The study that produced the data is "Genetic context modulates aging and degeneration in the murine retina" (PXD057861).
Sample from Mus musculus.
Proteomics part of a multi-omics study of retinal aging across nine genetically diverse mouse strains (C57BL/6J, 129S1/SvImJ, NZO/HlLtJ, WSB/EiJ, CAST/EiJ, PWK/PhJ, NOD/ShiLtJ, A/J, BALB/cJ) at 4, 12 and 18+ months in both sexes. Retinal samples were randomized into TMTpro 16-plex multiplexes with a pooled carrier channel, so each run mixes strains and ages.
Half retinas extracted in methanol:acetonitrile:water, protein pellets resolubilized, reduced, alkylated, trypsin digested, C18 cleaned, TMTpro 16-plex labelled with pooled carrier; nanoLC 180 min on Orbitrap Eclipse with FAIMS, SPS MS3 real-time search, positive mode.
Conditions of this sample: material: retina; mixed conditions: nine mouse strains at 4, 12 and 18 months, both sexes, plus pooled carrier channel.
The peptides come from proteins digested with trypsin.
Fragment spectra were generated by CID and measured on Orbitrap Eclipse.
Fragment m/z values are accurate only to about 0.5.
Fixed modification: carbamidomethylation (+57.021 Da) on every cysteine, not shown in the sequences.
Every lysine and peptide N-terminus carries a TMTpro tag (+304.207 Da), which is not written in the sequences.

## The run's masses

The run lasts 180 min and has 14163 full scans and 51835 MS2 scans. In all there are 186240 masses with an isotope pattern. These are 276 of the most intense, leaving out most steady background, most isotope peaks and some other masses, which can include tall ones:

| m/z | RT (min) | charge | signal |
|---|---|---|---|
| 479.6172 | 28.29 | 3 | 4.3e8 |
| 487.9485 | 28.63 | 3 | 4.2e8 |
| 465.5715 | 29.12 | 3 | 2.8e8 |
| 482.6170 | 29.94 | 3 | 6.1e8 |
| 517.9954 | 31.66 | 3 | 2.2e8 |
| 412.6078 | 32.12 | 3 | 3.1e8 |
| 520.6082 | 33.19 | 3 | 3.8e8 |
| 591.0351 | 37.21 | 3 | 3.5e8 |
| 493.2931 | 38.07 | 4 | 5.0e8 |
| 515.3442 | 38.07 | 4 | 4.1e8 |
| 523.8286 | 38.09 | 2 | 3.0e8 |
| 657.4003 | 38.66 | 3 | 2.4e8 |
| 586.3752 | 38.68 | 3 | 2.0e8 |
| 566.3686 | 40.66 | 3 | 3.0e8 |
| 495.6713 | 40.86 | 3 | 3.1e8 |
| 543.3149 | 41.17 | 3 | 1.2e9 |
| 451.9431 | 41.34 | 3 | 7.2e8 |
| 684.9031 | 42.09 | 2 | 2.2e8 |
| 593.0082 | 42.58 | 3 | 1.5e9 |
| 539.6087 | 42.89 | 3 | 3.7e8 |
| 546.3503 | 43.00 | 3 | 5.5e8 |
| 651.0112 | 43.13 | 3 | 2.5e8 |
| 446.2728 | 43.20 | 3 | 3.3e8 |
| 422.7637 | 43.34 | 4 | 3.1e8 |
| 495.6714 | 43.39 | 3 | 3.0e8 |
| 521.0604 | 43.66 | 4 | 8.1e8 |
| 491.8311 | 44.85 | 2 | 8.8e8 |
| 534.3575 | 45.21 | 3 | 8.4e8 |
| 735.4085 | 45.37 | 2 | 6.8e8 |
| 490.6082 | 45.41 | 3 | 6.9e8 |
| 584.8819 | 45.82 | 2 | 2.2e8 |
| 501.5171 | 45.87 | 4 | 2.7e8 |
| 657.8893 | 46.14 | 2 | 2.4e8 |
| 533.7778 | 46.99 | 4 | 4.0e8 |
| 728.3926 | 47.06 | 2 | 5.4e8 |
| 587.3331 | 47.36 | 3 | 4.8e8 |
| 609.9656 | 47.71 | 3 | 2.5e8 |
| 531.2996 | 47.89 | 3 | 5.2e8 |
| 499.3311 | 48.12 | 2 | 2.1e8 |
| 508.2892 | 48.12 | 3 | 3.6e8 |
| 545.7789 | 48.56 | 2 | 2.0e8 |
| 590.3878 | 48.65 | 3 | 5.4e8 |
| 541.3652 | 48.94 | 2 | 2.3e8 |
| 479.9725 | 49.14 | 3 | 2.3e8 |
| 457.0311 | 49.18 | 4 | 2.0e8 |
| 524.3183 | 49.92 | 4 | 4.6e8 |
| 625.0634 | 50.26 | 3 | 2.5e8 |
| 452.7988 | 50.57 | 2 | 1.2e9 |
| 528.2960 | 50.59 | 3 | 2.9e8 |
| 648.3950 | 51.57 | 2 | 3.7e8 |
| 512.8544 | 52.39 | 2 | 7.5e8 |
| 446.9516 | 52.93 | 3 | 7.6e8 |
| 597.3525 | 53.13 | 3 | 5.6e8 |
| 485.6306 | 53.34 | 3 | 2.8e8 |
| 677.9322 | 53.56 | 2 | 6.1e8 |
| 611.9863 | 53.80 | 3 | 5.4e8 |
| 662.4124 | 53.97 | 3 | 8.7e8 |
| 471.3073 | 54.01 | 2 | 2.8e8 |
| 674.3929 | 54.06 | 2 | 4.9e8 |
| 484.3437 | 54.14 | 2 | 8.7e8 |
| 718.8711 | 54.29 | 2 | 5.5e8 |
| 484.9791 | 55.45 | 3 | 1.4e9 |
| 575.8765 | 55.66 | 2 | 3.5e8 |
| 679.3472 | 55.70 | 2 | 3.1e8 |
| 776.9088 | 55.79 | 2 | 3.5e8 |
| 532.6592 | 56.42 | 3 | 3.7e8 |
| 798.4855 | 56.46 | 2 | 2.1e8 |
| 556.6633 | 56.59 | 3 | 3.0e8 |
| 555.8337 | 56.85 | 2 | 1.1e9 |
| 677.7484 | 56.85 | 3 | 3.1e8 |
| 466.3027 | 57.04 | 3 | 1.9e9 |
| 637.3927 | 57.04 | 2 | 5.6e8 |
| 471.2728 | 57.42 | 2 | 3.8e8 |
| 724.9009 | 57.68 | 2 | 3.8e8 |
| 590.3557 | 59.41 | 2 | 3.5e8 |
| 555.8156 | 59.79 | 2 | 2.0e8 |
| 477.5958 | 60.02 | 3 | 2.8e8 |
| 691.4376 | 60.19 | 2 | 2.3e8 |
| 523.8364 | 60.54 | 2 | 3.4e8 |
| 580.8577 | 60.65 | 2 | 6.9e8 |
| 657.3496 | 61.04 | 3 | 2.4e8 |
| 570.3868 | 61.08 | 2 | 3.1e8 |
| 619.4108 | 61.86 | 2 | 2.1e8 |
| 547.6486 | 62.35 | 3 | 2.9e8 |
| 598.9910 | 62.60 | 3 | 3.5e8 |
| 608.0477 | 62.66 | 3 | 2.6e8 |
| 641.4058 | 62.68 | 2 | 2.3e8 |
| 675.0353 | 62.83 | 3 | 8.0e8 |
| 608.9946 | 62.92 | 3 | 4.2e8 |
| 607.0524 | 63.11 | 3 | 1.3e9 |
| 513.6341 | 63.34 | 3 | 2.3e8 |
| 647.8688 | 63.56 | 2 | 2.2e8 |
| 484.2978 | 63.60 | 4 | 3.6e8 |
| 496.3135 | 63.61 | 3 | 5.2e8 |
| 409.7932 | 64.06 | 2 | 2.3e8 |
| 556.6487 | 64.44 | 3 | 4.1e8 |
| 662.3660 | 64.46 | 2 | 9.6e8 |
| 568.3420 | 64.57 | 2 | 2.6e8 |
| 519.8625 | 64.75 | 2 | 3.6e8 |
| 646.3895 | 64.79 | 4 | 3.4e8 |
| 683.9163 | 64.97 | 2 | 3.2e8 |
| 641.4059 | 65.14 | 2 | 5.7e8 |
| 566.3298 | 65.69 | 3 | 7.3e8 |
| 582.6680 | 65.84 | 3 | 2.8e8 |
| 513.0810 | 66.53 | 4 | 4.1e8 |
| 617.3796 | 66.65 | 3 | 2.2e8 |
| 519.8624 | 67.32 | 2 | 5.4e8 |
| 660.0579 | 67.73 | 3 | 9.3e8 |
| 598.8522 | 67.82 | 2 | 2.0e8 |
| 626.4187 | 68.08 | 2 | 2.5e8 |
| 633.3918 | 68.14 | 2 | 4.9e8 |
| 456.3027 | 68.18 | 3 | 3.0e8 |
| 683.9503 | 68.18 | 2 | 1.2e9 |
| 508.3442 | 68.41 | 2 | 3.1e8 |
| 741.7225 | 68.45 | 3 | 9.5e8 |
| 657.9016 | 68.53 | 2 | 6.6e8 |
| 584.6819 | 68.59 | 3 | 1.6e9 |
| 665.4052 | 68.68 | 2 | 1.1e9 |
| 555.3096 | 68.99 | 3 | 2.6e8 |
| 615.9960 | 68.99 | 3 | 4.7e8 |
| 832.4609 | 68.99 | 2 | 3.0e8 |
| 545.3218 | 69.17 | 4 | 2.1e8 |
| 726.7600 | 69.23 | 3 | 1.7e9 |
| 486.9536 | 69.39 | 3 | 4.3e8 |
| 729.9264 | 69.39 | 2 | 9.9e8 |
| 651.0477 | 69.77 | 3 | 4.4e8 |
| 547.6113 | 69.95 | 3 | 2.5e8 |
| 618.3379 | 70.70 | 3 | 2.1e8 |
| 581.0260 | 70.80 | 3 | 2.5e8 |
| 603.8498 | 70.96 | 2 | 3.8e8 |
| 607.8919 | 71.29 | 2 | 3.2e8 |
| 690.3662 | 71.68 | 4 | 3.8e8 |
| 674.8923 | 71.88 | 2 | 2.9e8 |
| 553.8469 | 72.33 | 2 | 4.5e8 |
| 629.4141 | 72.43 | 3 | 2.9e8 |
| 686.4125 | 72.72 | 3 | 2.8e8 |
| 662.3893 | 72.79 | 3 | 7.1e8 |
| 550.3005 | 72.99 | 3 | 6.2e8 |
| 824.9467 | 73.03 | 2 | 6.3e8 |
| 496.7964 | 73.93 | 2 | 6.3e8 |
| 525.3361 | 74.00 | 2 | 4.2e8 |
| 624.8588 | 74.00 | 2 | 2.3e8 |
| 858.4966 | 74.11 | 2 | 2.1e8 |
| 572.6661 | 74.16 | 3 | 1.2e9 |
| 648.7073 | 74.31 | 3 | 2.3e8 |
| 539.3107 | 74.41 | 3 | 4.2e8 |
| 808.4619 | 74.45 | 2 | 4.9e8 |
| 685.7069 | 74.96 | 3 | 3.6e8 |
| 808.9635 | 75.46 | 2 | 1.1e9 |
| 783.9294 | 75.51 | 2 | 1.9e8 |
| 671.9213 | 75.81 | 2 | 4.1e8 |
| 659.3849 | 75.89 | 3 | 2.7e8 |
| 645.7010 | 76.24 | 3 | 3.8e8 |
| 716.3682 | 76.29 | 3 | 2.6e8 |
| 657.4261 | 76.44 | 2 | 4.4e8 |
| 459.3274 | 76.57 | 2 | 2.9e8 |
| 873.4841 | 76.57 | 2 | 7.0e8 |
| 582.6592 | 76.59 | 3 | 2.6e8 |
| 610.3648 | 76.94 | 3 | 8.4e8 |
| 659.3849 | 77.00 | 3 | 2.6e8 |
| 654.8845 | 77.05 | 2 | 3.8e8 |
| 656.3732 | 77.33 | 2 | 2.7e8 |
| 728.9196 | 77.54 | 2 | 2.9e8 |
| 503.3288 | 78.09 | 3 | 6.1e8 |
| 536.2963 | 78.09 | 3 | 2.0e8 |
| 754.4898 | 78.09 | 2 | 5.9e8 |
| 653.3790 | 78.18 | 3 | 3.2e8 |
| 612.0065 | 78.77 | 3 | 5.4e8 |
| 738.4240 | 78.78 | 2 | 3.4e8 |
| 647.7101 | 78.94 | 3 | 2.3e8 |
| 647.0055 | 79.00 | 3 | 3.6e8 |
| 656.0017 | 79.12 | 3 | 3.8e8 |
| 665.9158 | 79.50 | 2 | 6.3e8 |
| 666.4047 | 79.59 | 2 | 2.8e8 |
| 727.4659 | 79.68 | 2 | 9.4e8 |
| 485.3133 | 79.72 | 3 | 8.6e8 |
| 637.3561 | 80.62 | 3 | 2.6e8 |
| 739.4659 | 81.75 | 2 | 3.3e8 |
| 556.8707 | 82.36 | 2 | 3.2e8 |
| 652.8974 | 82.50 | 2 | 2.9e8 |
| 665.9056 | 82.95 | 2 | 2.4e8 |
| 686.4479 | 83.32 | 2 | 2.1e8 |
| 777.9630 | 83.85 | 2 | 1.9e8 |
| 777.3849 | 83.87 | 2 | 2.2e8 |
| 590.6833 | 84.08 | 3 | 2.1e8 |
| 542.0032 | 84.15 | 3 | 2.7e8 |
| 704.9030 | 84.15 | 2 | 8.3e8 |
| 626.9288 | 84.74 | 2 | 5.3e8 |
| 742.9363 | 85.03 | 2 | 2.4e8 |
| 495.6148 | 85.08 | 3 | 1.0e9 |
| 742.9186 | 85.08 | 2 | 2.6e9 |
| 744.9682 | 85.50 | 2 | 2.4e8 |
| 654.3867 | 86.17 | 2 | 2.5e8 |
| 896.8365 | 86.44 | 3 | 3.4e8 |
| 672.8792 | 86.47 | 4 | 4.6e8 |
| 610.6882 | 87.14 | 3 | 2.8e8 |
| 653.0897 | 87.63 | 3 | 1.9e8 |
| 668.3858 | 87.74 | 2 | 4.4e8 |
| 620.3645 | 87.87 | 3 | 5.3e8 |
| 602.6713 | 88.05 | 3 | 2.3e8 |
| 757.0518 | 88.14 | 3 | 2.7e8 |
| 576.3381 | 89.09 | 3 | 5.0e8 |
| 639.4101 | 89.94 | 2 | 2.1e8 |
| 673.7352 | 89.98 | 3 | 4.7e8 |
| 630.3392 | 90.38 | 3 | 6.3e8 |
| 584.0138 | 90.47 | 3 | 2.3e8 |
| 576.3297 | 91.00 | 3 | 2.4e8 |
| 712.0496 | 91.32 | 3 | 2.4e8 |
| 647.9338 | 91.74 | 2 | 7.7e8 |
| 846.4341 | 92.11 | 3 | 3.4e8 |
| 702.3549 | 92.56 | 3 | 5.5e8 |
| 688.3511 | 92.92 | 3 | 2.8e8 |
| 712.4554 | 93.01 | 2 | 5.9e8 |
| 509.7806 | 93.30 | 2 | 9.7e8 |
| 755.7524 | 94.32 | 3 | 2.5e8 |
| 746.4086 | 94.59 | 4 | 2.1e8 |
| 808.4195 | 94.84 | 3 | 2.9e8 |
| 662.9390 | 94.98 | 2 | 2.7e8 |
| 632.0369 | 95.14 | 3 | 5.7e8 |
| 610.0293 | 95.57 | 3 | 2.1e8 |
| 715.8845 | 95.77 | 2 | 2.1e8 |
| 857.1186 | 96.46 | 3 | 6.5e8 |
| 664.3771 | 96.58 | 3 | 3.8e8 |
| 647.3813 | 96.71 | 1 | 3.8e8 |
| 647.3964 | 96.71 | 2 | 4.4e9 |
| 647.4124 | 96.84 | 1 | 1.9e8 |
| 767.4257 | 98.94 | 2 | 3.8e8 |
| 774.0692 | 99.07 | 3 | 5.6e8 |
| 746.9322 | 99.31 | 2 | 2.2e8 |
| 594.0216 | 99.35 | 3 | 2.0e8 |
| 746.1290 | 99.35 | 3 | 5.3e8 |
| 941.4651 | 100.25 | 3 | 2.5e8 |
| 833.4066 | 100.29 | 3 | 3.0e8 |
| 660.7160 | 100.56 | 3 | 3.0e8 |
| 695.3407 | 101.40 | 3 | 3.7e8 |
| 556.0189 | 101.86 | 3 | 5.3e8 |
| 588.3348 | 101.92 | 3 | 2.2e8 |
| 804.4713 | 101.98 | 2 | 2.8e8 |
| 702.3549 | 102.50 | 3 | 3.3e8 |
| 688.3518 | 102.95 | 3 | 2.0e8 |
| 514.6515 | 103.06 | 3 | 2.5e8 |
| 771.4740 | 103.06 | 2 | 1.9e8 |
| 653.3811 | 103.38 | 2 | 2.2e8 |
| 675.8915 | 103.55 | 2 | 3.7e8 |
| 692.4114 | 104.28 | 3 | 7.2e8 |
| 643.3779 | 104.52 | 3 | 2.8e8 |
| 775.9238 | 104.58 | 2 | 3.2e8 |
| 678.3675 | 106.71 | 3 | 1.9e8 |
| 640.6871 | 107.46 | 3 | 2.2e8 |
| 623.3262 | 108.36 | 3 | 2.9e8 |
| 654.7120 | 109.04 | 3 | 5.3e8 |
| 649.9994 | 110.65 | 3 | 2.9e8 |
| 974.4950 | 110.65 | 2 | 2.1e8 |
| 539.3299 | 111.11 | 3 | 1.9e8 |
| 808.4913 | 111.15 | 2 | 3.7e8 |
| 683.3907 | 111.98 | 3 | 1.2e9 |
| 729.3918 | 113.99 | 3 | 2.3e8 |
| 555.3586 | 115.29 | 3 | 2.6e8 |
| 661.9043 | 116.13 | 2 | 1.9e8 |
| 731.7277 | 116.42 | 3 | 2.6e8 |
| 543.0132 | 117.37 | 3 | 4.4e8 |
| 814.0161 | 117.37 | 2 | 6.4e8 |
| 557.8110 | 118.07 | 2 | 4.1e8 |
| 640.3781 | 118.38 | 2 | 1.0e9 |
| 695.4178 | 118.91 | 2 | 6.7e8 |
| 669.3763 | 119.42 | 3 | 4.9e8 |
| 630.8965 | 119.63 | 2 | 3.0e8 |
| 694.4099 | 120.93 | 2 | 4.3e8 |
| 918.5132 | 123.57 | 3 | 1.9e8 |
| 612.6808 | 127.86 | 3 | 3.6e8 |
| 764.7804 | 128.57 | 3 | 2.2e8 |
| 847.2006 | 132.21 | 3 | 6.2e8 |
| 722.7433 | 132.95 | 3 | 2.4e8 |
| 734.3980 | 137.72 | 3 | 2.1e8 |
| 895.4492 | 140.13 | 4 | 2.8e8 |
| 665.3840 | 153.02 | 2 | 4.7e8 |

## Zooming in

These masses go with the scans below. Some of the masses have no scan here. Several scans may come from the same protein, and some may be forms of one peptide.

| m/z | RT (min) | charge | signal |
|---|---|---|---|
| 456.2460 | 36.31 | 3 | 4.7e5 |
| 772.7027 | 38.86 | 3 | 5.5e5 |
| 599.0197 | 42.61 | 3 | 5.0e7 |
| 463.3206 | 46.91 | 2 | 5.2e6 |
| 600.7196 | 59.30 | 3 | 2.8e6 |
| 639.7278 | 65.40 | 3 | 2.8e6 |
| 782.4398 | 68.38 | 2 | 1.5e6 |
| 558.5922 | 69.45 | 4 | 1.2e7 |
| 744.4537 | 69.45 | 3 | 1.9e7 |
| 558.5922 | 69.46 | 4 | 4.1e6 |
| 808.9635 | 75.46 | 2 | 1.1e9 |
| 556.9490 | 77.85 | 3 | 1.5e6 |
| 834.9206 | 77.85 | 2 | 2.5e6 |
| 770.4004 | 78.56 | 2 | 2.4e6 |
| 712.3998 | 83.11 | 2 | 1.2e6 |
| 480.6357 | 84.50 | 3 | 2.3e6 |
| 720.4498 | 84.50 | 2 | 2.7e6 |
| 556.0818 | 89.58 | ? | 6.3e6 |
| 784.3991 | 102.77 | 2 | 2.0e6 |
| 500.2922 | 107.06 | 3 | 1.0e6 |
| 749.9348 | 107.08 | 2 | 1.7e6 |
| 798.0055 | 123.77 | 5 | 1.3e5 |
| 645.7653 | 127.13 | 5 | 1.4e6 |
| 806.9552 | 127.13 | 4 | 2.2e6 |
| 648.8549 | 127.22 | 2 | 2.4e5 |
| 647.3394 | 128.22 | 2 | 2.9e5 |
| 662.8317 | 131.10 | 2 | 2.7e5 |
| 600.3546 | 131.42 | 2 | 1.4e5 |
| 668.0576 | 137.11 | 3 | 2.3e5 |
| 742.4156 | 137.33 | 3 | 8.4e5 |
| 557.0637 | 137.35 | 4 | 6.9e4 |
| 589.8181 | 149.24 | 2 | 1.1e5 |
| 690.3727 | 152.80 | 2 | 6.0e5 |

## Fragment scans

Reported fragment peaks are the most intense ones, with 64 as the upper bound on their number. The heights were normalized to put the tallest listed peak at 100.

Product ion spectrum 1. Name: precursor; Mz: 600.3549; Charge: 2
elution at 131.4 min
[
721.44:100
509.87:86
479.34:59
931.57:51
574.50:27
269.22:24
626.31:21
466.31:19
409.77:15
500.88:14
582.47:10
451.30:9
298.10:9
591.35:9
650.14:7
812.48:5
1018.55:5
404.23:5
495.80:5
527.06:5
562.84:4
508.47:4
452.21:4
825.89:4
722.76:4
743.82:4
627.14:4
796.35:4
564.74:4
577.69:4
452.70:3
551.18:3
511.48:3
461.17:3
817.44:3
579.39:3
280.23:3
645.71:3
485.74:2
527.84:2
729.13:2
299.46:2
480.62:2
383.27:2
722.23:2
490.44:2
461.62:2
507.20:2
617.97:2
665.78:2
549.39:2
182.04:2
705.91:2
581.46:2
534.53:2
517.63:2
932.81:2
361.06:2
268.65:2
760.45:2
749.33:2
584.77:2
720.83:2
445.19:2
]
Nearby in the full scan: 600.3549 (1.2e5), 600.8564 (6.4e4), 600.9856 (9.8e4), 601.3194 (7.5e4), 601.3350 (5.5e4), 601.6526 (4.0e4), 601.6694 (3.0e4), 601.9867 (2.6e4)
Possible sequences:
1. VGIFPISY, probability 99%
From: Sorbin and SH3 domain-containing protein 2 (Sorbs2, Q3UTJ2)
Peak annotations: y1 (182.04), y2 (269.22), b1 (404.23), y4 (479.34), b3 (574.50), precursor-H2O++ (591.35), y5 (626.31), y5 13C (627.14), b4 (721.44), y7 (796.35), b6 (931.57), b7 (1018.55)

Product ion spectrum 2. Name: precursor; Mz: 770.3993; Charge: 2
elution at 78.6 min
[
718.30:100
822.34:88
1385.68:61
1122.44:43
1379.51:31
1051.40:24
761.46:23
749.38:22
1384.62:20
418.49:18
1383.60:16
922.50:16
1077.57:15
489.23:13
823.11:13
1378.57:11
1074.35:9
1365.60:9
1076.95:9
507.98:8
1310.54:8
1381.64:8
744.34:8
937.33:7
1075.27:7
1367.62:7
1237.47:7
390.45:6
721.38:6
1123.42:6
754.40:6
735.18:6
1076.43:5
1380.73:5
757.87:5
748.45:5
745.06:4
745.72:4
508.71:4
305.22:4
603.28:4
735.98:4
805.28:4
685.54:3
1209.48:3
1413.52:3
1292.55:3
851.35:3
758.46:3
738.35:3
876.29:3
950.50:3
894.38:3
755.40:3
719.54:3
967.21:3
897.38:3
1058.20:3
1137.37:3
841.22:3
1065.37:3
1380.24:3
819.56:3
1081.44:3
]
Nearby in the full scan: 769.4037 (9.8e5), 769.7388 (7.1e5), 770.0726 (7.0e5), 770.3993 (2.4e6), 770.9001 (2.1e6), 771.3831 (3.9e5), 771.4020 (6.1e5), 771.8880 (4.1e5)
Possible sequences:
1. IGQDGFEWQR, probability 99%
From: Isoform 4 of Microtubule-associated protein 4 (Map4, P27546-4) (or a close relative)
Peak annotations: y3 (489.23), b3 (603.28), b4 (718.30), b5-NH3 (758.46), precursor-H2O++ (761.46), y6-NH3 (805.28), y6 (822.34), b6 (922.50), y7 (937.33), b7 (1051.40), y8 (1065.37), y9 (1122.44), y9 13C (1123.42), b8 (1237.47), b9 (1365.60)

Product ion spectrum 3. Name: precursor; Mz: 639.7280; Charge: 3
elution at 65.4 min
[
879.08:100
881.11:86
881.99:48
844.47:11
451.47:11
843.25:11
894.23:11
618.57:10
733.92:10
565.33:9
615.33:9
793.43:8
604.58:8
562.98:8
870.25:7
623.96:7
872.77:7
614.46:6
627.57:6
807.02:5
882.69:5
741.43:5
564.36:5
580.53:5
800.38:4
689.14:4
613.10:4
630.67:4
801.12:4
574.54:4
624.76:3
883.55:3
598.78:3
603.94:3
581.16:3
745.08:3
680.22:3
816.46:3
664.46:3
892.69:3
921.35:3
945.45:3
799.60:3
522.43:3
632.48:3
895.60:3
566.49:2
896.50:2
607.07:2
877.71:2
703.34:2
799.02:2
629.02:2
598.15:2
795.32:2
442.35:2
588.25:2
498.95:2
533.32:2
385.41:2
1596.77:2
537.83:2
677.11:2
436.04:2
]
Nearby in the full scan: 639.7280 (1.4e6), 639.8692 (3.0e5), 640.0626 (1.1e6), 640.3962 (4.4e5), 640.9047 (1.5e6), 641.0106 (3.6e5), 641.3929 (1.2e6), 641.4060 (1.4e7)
Possible sequences:
1. MEVEQLKK, probability 90%
From: Guanine nucleotide-binding protein G(I)/G(S)/G(O) subunit gamma-T2 (Gngt2, Q61017)
Peak annotations: y1 (451.47), y4++ (562.98), b2 (565.33), b2 13C (566.49), y5-H2O++ (618.57), y5++ (627.57), b3 (664.46), b7++ (733.92), y7++ (741.43), b4 (793.43), b5 (921.35)

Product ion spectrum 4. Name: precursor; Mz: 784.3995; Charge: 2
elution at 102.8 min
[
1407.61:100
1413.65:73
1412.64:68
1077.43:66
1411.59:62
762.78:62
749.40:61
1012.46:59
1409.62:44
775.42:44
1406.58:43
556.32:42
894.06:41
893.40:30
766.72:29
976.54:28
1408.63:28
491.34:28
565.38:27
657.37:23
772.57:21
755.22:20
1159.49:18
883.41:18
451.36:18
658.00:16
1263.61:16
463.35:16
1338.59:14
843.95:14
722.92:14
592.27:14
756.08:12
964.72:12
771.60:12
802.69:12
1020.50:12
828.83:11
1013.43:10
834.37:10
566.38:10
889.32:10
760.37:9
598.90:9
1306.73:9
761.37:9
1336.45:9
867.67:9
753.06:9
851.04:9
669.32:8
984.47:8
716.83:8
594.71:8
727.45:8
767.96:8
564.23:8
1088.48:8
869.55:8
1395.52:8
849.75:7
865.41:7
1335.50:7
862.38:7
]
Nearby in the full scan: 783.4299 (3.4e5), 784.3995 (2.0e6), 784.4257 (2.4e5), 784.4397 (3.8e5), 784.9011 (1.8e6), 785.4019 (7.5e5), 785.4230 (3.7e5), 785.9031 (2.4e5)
Possible sequences:
1. WTYQEFFSR, probability 99%
From: Unconventional myosin-Va (Myo5a, Q99104)
Peak annotations: a1 (463.35), b1 (491.34), y4 (556.32), a2 (564.23), b2 (592.27), a3 (727.45), b3 (755.22), b3 13C (756.08), precursor-H2O++ (775.42), b4-H2O (865.41), b4 (883.41), y7 (976.54), b5 (1012.46), b5 13C (1013.43), y8 (1077.43), b6 (1159.49), b7 (1306.73)

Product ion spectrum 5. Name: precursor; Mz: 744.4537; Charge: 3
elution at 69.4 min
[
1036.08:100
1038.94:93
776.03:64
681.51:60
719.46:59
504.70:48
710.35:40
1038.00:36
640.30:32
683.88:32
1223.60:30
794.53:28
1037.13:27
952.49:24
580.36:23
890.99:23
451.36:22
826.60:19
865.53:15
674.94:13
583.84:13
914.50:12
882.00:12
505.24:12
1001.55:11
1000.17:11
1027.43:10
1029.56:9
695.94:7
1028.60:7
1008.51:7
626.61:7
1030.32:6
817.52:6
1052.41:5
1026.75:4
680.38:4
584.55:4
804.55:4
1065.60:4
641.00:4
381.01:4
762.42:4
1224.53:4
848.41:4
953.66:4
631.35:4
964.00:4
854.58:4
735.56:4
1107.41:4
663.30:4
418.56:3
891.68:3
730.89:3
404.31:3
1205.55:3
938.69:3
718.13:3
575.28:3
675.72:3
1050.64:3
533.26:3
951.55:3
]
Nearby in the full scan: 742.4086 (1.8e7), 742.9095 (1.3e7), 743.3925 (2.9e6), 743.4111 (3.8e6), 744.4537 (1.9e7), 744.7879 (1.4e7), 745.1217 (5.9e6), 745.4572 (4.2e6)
Possible sequences:
1. VKGDGTISAITEK, probability 99%
From: Sodium- and chloride-dependent GABA transporter 3 (Slc6a11, P31650)
Peak annotations: b1 (404.31), y1 (451.36), b4++ (504.70), y2 (580.36), y8++ or b6++ (583.84), b7++ (640.30), y3-H2O (663.30), b8-H2O++ (674.94), y3 (681.51), b8++ (683.88), b9++ (719.46), b10++ (776.03), y4 (794.53), b11-H2O++ (817.52), b11++ (826.60), y5 (865.53), b12-H2O++ (882.00), b12++ (890.99), y12++ (914.50), y6 (952.49), y6 13C (953.66), y9 (1223.60), y9 13C (1224.53)

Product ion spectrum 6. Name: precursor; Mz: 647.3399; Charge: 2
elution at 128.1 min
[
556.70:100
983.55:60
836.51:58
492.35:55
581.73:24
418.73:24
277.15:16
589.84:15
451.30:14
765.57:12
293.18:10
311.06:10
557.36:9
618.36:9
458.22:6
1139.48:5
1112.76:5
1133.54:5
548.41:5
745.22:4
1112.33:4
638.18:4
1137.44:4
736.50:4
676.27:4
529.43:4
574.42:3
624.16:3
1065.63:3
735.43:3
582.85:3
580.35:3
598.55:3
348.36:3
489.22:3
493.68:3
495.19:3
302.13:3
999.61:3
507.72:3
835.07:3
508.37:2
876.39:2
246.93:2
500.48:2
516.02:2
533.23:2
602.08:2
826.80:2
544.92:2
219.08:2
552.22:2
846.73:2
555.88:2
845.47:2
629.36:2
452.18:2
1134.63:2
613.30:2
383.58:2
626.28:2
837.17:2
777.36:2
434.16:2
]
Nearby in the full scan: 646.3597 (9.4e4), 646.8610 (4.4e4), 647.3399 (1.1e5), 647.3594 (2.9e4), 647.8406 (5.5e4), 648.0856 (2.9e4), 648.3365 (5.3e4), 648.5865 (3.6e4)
Possible sequences:
1. IAEFAFEY, probability 99%
From: Isocitrate dehydrogenase [NAD] subunit alpha, mitochondrial (Idh3a, Q9D6R2)
Peak annotations: y2-H2O (293.18), y2 (311.06), y3 (458.22), b2 (489.22), b3 (618.36), y5 (676.27), b4 (765.57), b5 (836.51), y7 (876.39), b6 (983.55), b7 (1112.76)

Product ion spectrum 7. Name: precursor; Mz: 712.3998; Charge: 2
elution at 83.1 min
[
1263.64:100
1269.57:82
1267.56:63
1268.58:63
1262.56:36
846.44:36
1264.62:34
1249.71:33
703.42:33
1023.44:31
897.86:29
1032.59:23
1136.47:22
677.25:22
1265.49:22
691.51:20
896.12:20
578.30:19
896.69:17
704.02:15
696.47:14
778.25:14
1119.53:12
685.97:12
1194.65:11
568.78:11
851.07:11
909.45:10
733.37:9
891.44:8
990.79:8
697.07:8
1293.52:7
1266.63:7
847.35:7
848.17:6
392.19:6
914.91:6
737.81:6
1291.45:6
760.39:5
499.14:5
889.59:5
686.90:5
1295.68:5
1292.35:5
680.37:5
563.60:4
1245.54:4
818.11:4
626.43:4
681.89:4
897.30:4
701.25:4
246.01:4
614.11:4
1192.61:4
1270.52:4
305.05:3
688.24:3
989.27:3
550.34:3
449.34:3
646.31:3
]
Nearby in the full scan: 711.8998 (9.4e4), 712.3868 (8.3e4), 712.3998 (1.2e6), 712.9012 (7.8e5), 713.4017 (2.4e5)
Possible sequences:
1. SGELSMNLLR, probability 99%
From: SLIT-ROBO Rho GTPase-activating protein 3 (Srgap3, Q812A2)
Peak annotations: b1 (392.19), b2 (449.34), a3 (550.34), b3 (578.30), y5 (646.31), b4 (691.51), precursor-H2O++ (703.42), y6 (733.37), b5-H2O (760.39), b5 (778.25), y7 (846.44), y7 13C (847.35), b6-H2O (891.44), b6 (909.45), b7 (1023.44), y9 (1032.59), b8-NH3 (1119.53), b8 (1136.47), b9 (1249.71)

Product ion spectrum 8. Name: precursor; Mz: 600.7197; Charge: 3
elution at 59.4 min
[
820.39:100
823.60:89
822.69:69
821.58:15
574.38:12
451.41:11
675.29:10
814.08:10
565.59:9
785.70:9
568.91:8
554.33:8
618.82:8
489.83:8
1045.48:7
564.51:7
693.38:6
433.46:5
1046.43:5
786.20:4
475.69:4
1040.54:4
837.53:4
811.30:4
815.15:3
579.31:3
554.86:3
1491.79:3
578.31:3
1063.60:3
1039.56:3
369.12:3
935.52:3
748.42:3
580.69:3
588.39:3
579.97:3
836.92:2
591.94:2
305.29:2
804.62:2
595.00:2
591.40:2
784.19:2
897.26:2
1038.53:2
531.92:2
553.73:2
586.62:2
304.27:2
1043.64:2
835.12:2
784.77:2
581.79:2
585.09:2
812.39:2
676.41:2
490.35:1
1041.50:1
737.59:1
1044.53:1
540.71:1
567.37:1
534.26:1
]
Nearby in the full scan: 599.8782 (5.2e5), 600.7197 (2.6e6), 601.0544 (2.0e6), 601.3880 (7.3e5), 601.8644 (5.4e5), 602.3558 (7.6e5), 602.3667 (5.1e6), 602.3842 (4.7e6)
Possible sequences:
1. KQIEELK, probability 98%
From: Ubiquitin carboxyl-terminal hydrolase isozyme L1 (Uchl1, Q9R0P9) (or a close relative)
Peak annotations: y1 (451.41), b3++ (489.83), b4++ (554.33), y2 (564.51), b5++ (618.82), b6++ or y3-H2O (675.29), y3 (693.38), y4 (822.69), a2 (837.53), y5 (935.52), y6 (1063.60)

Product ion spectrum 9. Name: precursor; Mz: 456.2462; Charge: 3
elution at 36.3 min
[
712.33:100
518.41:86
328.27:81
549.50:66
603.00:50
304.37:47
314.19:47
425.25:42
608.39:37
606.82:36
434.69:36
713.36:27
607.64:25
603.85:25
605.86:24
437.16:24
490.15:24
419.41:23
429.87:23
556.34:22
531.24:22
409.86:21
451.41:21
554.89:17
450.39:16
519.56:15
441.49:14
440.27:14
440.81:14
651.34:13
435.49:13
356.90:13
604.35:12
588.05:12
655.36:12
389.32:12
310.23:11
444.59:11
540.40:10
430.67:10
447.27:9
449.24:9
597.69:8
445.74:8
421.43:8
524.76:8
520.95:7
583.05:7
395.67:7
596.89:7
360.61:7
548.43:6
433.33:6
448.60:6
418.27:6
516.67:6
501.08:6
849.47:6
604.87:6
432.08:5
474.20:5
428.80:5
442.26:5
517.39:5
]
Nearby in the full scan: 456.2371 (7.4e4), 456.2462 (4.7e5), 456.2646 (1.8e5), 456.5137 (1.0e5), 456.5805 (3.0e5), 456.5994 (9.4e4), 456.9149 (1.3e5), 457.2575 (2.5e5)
Possible sequences:
1. NVHYCTLR, probability 99%
From: Negative elongation factor B (Nelfb, Q8C4Y3)
Peak annotations: b3++ (328.27), y5++ (356.90), y3 (389.32), b4++ (409.86), b1 (419.41), y6++ (425.25), b5++ (490.15), b2 (518.41), b2 13C (519.56), b6++ (540.40), y4 (549.50), b7-H2O++ (588.05), b7++ (596.89), b3 (655.36), y5 (712.33), y5 13C (713.36), y6 (849.47)

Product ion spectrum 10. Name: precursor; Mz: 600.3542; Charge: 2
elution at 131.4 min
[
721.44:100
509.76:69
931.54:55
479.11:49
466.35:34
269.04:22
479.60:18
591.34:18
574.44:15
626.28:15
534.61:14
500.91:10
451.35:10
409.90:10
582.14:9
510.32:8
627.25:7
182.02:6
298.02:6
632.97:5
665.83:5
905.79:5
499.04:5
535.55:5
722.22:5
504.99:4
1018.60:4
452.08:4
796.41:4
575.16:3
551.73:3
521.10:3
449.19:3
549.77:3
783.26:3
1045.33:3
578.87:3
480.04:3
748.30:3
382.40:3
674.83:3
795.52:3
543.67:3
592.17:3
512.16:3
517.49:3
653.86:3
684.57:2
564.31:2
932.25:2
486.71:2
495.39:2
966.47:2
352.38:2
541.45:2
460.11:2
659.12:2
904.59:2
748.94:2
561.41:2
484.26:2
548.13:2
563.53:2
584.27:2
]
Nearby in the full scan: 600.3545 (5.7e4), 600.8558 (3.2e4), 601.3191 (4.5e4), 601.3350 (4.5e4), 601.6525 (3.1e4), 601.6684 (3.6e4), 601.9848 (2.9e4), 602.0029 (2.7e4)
The same precursor as scan 1 and at about the same time. The peaks in common include that scan's b4, b6, b7, y1, y2, y4, y5 and y7.
Possible sequences:
1. VGIFPISY, probability 99%
From: Sorbin and SH3 domain-containing protein 2 (Sorbs2, Q3UTJ2)
Peak annotations: y1 (182.02), y2 (269.04), y4 (479.11), b3 (574.44), precursor-H2O++ (591.34), y5 (626.28), y5 13C (627.25), b4 (721.44), y7 (796.41), b6 (931.54), b7 (1018.60)

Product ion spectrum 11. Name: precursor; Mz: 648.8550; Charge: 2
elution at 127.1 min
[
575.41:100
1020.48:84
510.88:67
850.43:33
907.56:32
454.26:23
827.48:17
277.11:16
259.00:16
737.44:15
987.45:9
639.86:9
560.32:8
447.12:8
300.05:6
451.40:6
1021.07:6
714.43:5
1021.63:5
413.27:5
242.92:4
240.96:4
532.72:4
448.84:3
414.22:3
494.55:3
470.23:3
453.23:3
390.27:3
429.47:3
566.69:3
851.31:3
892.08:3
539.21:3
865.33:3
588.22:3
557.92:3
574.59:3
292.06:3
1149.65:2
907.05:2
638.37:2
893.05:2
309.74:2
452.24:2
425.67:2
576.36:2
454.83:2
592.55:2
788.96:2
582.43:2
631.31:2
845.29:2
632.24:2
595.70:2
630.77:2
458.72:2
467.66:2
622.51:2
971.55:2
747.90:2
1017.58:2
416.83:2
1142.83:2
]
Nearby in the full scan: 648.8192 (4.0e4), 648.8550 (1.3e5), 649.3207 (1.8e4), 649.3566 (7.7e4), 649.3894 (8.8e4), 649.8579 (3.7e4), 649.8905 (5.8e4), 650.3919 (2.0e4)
Possible sequences:
1. FADVLGLEE, probability 99%
From: Ubiquitin carboxyl-terminal hydrolase isozyme L1 (Uchl1, Q9R0P9)
Peak annotations: y2-H2O (259.00), y2 (277.11), y3 (390.27), y4 (447.12), y5 (560.32), b3 (638.37), precursor-H2O++ (639.86), b4 (737.44), y8-H2O (827.48), b5 (850.43), b5 13C (851.31), b6 (907.56), b7 (1020.48), b8 (1149.65)

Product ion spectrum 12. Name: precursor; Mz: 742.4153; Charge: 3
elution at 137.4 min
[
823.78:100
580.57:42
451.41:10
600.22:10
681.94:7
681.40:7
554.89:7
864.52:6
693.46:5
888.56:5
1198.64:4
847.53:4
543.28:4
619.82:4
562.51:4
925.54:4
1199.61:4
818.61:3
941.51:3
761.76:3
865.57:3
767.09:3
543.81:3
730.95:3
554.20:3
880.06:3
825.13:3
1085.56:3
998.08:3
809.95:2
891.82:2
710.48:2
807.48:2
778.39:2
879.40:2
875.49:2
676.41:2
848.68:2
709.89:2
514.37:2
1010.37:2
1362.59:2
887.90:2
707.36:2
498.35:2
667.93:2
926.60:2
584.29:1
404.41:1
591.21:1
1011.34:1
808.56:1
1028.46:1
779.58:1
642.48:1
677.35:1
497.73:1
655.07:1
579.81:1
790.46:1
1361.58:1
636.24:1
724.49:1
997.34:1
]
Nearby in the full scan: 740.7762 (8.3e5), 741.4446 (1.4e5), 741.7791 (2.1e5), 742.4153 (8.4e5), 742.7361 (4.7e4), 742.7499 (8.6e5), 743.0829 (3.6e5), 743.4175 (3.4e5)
Possible sequences:
1. VFNLFCLYGNIEK, probability 99%
From: Heterogeneous nuclear ribonucleoprotein L-like (Hnrnpll, Q921F4)
Peak annotations: y1 (451.41), b6++ (543.28), y2 (580.57), b7++ (600.22), b8++ (681.40), y3 (693.46), b10++ (767.09), b4 (778.39), b4 13C (779.58), y4 (807.48), y4 13C (808.56), b11++ (823.78), y5-NH3 (847.53), y5-NH3 13C (848.68), y5 (864.52), y5 13C (865.57), b5 (925.54), b5 13C (926.60), b6 (1085.56), b7 (1198.64), b7 13C (1199.61)

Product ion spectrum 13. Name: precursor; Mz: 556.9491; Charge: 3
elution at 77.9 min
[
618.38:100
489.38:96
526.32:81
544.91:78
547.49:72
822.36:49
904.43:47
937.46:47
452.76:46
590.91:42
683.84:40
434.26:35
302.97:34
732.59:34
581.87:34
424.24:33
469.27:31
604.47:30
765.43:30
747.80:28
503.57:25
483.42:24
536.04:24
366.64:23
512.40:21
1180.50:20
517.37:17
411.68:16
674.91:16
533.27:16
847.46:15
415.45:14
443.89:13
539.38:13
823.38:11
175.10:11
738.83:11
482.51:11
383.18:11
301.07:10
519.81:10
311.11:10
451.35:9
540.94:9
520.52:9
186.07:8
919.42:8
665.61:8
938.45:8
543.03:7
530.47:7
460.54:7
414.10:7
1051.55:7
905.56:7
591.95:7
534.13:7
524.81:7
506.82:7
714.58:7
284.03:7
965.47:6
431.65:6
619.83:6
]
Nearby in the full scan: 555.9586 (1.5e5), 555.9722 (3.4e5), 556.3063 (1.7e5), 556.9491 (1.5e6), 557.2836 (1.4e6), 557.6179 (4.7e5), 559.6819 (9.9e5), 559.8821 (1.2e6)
Against scan 2, this peptide measures about 129.04 Da heavier. Shared peaks include that scan's y3, y6 and y7. Moved by the same mass: that scan's b3 to 732.59 (b4 here), b4 to 847.46 (b5 here), b6 to 1051.55 (b7 here), b7 to 1180.50 (b8 here).
Possible sequences:
1. EIGQDGFEWQR, probability 99%
From: Isoform 4 of Microtubule-associated protein 4 (Map4, P27546-4) (or a close relative)
Peak annotations: y1 (175.10), y2 or b3++ (302.97), y5++ (383.18), y6++ (411.68), b5-H2O++ (415.45), b5++ (424.24), b1 (434.26), b6-H2O++ (443.89), b6++ (452.76), y7++ (469.27), y3 (489.38), b7-H2O++ (517.37), b7++ (526.32), y8++ (533.27), b2 (547.49), b8-H2O++ (581.87), b8++ (590.91), b3 (604.47), y4 (618.38), b9-H2O++ (674.91), b9++ (683.84), b4-H2O (714.58), b4 (732.59), b10-H2O++ (738.83), b10++ (747.80), y5 (765.43), y6 (822.36), y6 13C (823.38), b5 (847.46), b6 (904.43), b6 13C (905.56), y7-H2O (919.42), y7 (937.46), y7 13C (938.45), b7 (1051.55), b8 (1180.50)

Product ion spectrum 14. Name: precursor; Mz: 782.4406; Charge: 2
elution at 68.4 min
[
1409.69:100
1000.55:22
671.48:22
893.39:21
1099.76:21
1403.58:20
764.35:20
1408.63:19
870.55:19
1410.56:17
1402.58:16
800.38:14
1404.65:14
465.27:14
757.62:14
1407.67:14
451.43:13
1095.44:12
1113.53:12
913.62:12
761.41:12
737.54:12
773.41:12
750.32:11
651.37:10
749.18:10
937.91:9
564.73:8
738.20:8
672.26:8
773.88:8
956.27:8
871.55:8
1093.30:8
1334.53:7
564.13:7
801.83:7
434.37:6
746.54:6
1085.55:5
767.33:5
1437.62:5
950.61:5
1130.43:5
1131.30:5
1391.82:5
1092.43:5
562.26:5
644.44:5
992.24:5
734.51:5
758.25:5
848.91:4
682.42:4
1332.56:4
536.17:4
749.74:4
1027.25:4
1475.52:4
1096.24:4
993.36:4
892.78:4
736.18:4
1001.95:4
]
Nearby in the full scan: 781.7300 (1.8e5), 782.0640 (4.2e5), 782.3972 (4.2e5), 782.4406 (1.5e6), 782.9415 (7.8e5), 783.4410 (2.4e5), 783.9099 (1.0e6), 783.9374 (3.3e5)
Possible sequences:
1. CVSIEGYK, probability 99%
From: Isocitrate dehydrogenase [NAD] subunit alpha, mitochondrial (Idh3a, Q9D6R2)
Peak annotations: y1-NH3 (434.37), y1 (451.43), b1 (465.27), b3 (651.37), y3 (671.48), b4-H2O (746.54), b4 (764.35), precursor-H2O++ (773.41), y4 (800.38), b5 (893.39), y5 (913.62), b6 (950.61), y6 (1000.55), a7 (1085.55), b7-H2O (1095.44), b7-H2O 13C (1096.24), y7 (1099.76), b7 (1113.53)

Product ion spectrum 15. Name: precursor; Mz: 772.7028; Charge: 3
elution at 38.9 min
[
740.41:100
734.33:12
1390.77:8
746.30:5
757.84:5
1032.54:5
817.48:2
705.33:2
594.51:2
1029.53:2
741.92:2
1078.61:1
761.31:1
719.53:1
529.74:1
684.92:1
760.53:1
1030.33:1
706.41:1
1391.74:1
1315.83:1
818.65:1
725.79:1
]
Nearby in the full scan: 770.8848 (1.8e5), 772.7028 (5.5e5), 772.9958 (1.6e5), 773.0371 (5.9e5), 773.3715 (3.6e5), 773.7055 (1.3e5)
Possible sequences:
1. AAEEARGS[Phospho]ETLGGGGGGAAGTR, probability 50%
From: Sodium- and chloride-dependent GABA transporter 3 (Slc6a11, P31650), if the peptide is right
Peak annotations: b9-H3PO4++ (594.51), b4 (705.33), b4 13C (706.41), precursor-H3PO4+++ (740.41), y18-H3PO4++ (757.84), y11 (817.48), y11 13C (818.65)

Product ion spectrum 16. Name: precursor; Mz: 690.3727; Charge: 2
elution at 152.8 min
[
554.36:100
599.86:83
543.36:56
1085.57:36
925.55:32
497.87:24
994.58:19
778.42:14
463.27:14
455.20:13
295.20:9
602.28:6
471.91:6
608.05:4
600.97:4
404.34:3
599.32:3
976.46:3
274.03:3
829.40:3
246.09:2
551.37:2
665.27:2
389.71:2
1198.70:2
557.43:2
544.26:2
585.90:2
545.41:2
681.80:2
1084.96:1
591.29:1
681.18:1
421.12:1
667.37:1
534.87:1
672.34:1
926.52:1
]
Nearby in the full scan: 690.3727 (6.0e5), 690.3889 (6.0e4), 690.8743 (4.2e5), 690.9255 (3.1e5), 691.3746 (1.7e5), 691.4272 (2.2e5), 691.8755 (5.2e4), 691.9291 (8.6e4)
Compared with scan 12, this peptide measures about 845.49 Da lighter. The peaks in common include that scan's b4, b5, b6 and b7.
Possible sequences:
1. VFNLFCLY, probability 99%
From: Heterogeneous nuclear ribonucleoprotein L-like (Hnrnpll, Q921F4)
Peak annotations: y2 (295.20), b1 (404.34), y3 (455.20), b2 (551.37), y4 (602.28), b3 (665.27), b4 (778.42), y6 (829.40), b5 (925.55), b5 13C (926.52), y7 (976.46), b6 (1085.57), b7 (1198.70)

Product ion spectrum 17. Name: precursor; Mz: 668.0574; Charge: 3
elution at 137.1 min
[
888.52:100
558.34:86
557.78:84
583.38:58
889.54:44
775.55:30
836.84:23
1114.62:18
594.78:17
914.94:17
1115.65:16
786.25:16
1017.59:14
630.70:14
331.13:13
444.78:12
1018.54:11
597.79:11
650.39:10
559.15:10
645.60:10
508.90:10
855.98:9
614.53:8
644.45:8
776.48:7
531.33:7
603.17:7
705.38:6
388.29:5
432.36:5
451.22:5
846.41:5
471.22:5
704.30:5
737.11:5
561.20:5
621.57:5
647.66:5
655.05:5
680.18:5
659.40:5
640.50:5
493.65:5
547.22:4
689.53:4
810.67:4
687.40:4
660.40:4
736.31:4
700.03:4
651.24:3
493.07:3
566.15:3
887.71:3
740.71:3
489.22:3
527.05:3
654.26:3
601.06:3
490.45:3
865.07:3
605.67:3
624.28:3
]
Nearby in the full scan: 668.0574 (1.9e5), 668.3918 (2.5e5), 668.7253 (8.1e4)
Possible sequences:
1. ELIDLPPFEIVTGVR, probability 99%
From: C->U-editing enzyme APOBEC-2 (Apobec2, Q9WV35)
Peak annotations: y3 (331.13), y4 (432.36), b5++ (444.78), y5 (531.33), y10++ (557.78), y11++ (614.53), y6 (644.45), b4 (775.55), b4 13C (776.48), b11++ (786.25), b12++ (836.84), b13-H2O++ (855.98), b13++ (865.07), b5 (888.52), b5 13C (889.54), b14++ (914.94), y9 (1017.59), y9 13C (1018.54), y10 (1114.62), y10 13C (1115.65)

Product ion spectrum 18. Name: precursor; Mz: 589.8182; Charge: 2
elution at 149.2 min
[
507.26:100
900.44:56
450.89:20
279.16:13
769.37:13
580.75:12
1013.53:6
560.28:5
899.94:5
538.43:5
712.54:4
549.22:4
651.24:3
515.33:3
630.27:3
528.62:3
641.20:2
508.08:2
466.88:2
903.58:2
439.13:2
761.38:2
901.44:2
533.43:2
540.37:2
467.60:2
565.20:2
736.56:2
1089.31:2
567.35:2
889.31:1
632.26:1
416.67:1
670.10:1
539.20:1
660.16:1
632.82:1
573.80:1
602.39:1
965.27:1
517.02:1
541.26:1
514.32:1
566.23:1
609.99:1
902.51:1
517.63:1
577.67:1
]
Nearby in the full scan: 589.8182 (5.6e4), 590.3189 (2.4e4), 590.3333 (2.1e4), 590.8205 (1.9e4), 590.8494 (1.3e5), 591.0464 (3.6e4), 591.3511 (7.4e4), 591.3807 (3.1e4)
Possible sequences:
1. LMYGMLF, probability 99%
From: Trafficking protein particle complex subunit 1 (Trappc1, Q5NCF2)
Peak annotations: y2 (279.16), b2 (549.22), precursor-H2O++ (580.75), y5 (630.27), b3 (712.54), b4 (769.37), b5 (900.44), b5 13C (901.44), b6 (1013.53)

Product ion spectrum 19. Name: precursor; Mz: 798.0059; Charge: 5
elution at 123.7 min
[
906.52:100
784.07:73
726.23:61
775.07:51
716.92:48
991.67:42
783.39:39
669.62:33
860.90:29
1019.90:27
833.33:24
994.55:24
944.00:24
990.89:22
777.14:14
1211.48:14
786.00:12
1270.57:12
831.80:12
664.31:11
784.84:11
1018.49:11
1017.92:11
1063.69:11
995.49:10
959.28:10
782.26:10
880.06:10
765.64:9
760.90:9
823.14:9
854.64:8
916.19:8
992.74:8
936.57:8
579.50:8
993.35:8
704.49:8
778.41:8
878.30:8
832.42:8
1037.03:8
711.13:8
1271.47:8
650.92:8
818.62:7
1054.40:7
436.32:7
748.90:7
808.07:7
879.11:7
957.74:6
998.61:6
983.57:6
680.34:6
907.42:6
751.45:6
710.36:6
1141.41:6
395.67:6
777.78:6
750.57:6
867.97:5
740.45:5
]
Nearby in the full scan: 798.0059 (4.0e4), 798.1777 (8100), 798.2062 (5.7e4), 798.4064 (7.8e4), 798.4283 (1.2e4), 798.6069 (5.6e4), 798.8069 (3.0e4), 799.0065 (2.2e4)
Possible sequences:
1. MLDSGADYLHLDVMDGHFVPNITFGHPVVESLR, probability 99%
From: Ribulose-phosphate 3-epimerase (Rpe, Q8VEE0)
Peak annotations: b1 (436.32), b3 (664.31), y18+++ (669.62), b10++ (704.49), b4 (751.45), b11++ (760.90), b18+++ (775.07), y14++ (783.39), b13++ (867.97), y16++ (906.52), y8 (936.57), b15++ (990.89), y9 (993.35), b7 or y18-H2O++ (994.55), b16++ (1019.90), b19++ (1211.48), b9 (1270.57), b9 13C (1271.47)

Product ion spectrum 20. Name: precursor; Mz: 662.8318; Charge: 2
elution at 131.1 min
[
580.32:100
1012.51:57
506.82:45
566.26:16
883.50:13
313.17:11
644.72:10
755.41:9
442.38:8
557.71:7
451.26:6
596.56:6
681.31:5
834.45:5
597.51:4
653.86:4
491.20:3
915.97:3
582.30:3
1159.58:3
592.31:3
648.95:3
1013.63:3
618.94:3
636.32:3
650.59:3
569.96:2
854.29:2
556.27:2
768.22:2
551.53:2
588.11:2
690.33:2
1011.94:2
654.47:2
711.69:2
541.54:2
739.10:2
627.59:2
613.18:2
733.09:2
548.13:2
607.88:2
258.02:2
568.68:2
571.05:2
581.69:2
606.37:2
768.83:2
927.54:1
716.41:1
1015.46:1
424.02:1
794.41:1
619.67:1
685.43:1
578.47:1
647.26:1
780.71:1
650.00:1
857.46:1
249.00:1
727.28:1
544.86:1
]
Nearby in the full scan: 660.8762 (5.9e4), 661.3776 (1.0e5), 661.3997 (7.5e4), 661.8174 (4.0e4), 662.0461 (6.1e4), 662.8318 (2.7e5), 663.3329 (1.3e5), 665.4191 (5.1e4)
Compared with scan 4, the neutral mass is about 243.14 Da lighter. The peaks in common include that scan's b1, b2, b3, b4, b5 and b6. Shifted by that mass: that scan's y4 to 313.17 (y2 here), y8 to 834.45 (y6 here).
Possible sequences:
1. WTYQEFF, probability 99%
From: Unconventional myosin-Va (Myo5a, Q99104)
Peak annotations: y2 (313.17), y3 (442.38), b1 (491.20), b2 (592.31), precursor-H2O++ (653.86), b3 (755.41), y6 (834.45), b4 (883.50), b5 (1012.51), b5 13C (1013.63), b6 (1159.58)

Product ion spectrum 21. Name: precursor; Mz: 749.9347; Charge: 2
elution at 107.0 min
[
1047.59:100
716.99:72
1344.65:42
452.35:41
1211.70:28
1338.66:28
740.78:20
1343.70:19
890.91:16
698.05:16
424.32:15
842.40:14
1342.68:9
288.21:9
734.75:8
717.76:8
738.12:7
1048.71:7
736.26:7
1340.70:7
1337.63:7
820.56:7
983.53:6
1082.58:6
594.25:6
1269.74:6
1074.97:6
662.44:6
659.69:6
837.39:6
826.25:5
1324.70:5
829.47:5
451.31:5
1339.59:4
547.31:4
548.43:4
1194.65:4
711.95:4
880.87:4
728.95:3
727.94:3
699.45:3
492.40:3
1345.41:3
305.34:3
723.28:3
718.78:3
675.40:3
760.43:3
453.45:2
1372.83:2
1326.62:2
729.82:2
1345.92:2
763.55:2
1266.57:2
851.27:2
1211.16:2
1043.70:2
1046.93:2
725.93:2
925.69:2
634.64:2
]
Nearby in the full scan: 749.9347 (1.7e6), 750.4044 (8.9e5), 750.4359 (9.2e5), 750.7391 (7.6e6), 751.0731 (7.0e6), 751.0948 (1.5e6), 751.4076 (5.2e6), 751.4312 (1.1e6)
Possible sequences:
1. FPLTGYVELR, probability 99%
From: NADH dehydrogenase [ubiquinone] iron-sulfur protein 3, mitochondrial (Ndufs3, Q9DCT2)
Peak annotations: y2 (288.21), a1 (424.32), b1 (452.35), b1 13C (453.45), b3 (662.44), precursor-H2O++ (740.78), b4 (763.55), b5 (820.56), y7 (837.39), b6 (983.53), y9 (1047.59), y9 13C (1048.71), b7 (1082.58), b8 (1211.70), b9 (1324.70)

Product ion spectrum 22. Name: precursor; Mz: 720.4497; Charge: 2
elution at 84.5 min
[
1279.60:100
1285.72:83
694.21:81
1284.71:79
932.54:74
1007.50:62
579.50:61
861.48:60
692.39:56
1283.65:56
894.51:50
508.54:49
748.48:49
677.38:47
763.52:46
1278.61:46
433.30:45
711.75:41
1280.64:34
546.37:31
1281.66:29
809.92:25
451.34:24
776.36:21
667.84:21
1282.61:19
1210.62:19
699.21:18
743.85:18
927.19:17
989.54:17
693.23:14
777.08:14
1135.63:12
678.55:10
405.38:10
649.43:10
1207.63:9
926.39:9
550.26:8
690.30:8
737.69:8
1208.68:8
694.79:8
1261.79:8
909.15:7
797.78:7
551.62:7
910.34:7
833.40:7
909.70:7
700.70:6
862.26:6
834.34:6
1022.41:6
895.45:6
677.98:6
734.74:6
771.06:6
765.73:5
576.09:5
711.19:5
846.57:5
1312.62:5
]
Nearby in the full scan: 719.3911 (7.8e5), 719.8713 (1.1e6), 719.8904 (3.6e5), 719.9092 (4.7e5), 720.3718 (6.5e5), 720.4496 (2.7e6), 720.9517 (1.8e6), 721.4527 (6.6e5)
Possible sequences:
1. QLMALAGK, probability 99%
From: Isoform 4 of Microtubule-associated protein 4 (Map4, P27546-4) (or a close relative)
Peak annotations: a1 (405.38), b1 (433.30), y1 (451.34), y2 (508.54), b2 (546.37), y3 (579.50), a3 (649.43), b3 (677.38), y4 (692.39), y4 13C (693.23), precursor-H2O++ (711.75), b4 (748.48), y5 (763.52), b5 (861.48), y6 (894.51), y6 13C (895.45), b6 (932.54), b7 (989.54), y7 (1007.50)

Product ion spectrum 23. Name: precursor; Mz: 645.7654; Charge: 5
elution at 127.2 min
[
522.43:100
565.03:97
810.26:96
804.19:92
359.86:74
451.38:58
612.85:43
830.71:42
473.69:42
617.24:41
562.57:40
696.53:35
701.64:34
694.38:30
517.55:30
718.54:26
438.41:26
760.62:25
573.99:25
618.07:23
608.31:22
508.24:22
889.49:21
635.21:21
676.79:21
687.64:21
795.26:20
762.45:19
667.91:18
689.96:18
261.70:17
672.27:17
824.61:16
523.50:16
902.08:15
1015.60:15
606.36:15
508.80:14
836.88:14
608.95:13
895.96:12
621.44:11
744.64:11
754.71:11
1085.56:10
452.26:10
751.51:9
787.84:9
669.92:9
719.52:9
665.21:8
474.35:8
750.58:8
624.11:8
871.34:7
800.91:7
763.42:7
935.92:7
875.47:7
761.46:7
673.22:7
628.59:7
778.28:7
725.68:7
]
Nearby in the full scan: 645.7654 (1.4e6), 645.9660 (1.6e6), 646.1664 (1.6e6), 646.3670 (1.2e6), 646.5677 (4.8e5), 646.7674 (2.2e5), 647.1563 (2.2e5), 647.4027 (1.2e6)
Possible sequences:
1. LSAGELASLSASQVPTALTFEEPVAK, probability 90%
From: Isoform 4 of Microtubule-associated protein 4 (Map4, P27546-4) (or a close relative)
Peak annotations: y2++ (261.70), y4++ (359.86), y1 (451.38), y1 13C (452.26), y2 (522.43), y2 13C (523.50), y7++ (562.57), y8++ (612.85), y3 (621.44), y4 (718.54), y4 13C (719.52), b13-H2O++ (751.51), b13++ (760.62), b5 (762.45), b5 13C (763.42), b14-H2O++ (800.91), y12++ (804.19), b14++ (810.26), b6 (875.47), b8-H2O (1015.60)

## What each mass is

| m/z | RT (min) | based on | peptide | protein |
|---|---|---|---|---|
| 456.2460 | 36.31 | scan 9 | NVHYCTLR | Nelfb |
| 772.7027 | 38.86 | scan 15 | AAEEARGS[Phospho]ETLGGGGGGAAGTR (uncertain) | Slc6a11, if the peptide is right |
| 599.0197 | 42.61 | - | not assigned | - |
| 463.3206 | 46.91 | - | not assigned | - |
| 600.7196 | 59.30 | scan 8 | KQIEELK | Uchl1 (or a close relative) |
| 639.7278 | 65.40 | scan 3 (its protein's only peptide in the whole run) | MEVEQLKK | Gngt2 (rests on one peptide) |
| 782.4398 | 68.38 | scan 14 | CVSIEGYK | Idh3a |
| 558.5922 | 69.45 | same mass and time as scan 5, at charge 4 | VKGDGTISAITEK | Slc6a11 |
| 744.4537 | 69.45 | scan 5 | VKGDGTISAITEK | Slc6a11 |
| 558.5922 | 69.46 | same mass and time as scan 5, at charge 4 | VKGDGTISAITEK | Slc6a11 |
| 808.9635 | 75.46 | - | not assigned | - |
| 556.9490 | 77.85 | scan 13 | EIGQDGFEWQR | Map4 (or a close relative) |
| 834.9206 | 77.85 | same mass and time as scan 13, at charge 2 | EIGQDGFEWQR | Map4 (or a close relative) |
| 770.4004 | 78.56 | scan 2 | IGQDGFEWQR | Map4 (or a close relative) |
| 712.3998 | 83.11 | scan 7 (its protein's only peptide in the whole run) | SGELSMNLLR | Srgap3 (rests on one peptide) |
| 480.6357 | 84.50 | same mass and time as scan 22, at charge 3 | QLMALAGK | Map4 (or a close relative) |
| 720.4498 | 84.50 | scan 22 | QLMALAGK | Map4 (or a close relative) |
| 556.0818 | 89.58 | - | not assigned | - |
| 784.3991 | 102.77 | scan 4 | WTYQEFFSR | Myo5a |
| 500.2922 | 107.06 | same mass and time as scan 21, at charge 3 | FPLTGYVELR | Ndufs3 |
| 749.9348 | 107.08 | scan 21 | FPLTGYVELR | Ndufs3 |
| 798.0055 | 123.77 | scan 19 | MLDSGADYLHLDVMDGHFVPNITFGHPVVESLR | Rpe |
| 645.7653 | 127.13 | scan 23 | LSAGELASLSASQVPTALTFEEPVAK | Map4 (or a close relative) |
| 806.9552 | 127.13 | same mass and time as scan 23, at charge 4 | LSAGELASLSASQVPTALTFEEPVAK | Map4 (or a close relative) |
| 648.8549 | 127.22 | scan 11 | FADVLGLEE | Uchl1 |
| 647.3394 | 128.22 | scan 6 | IAEFAFEY | Idh3a |
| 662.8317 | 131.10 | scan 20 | WTYQEFF | Myo5a |
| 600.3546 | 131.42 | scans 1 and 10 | VGIFPISY | Sorbs2 |
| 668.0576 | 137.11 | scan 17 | ELIDLPPFEIVTGVR | Apobec2 |
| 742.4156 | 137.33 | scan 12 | VFNLFCLYGNIEK | Hnrnpll |
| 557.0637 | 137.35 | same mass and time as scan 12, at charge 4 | VFNLFCLYGNIEK | Hnrnpll |
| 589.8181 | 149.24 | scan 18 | LMYGMLF | Trappc1 |
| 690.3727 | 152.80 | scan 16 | VFNLFCLY | Hnrnpll |

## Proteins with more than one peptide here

- Scans 2, 13, 22 and 23: 4 peptides of Isoform 4 of Microtubule-associated protein 4 (Map4, P27546-4). These scans cover residues 37-47, 365-390 and 455-462 of its 902 residues. Each could also come from a close relative.
- Scans 4 and 20: 2 peptides of Unconventional myosin-Va (Myo5a, Q99104). These scans cover residues 701-709 of its 1853 residues.
- Scans 6 and 14: 2 peptides of Isocitrate dehydrogenase [NAD] subunit alpha, mitochondrial (Idh3a, Q9D6R2). These scans cover residues 127-134 and 179-186 of its 366 residues.
- Scans 8 and 11: 2 peptides of Ubiquitin carboxyl-terminal hydrolase isozyme L1 (Uchl1, Q9R0P9). These scans cover residues 28-36 and 65-71 of its 223 residues. 1 of the peptides could also come from a close relative.
- Scans 12 and 16: 2 peptides of Heterogeneous nuclear ribonucleoprotein L-like (Hnrnpll, Q921F4). These scans cover residues 401-413 of its 591 residues.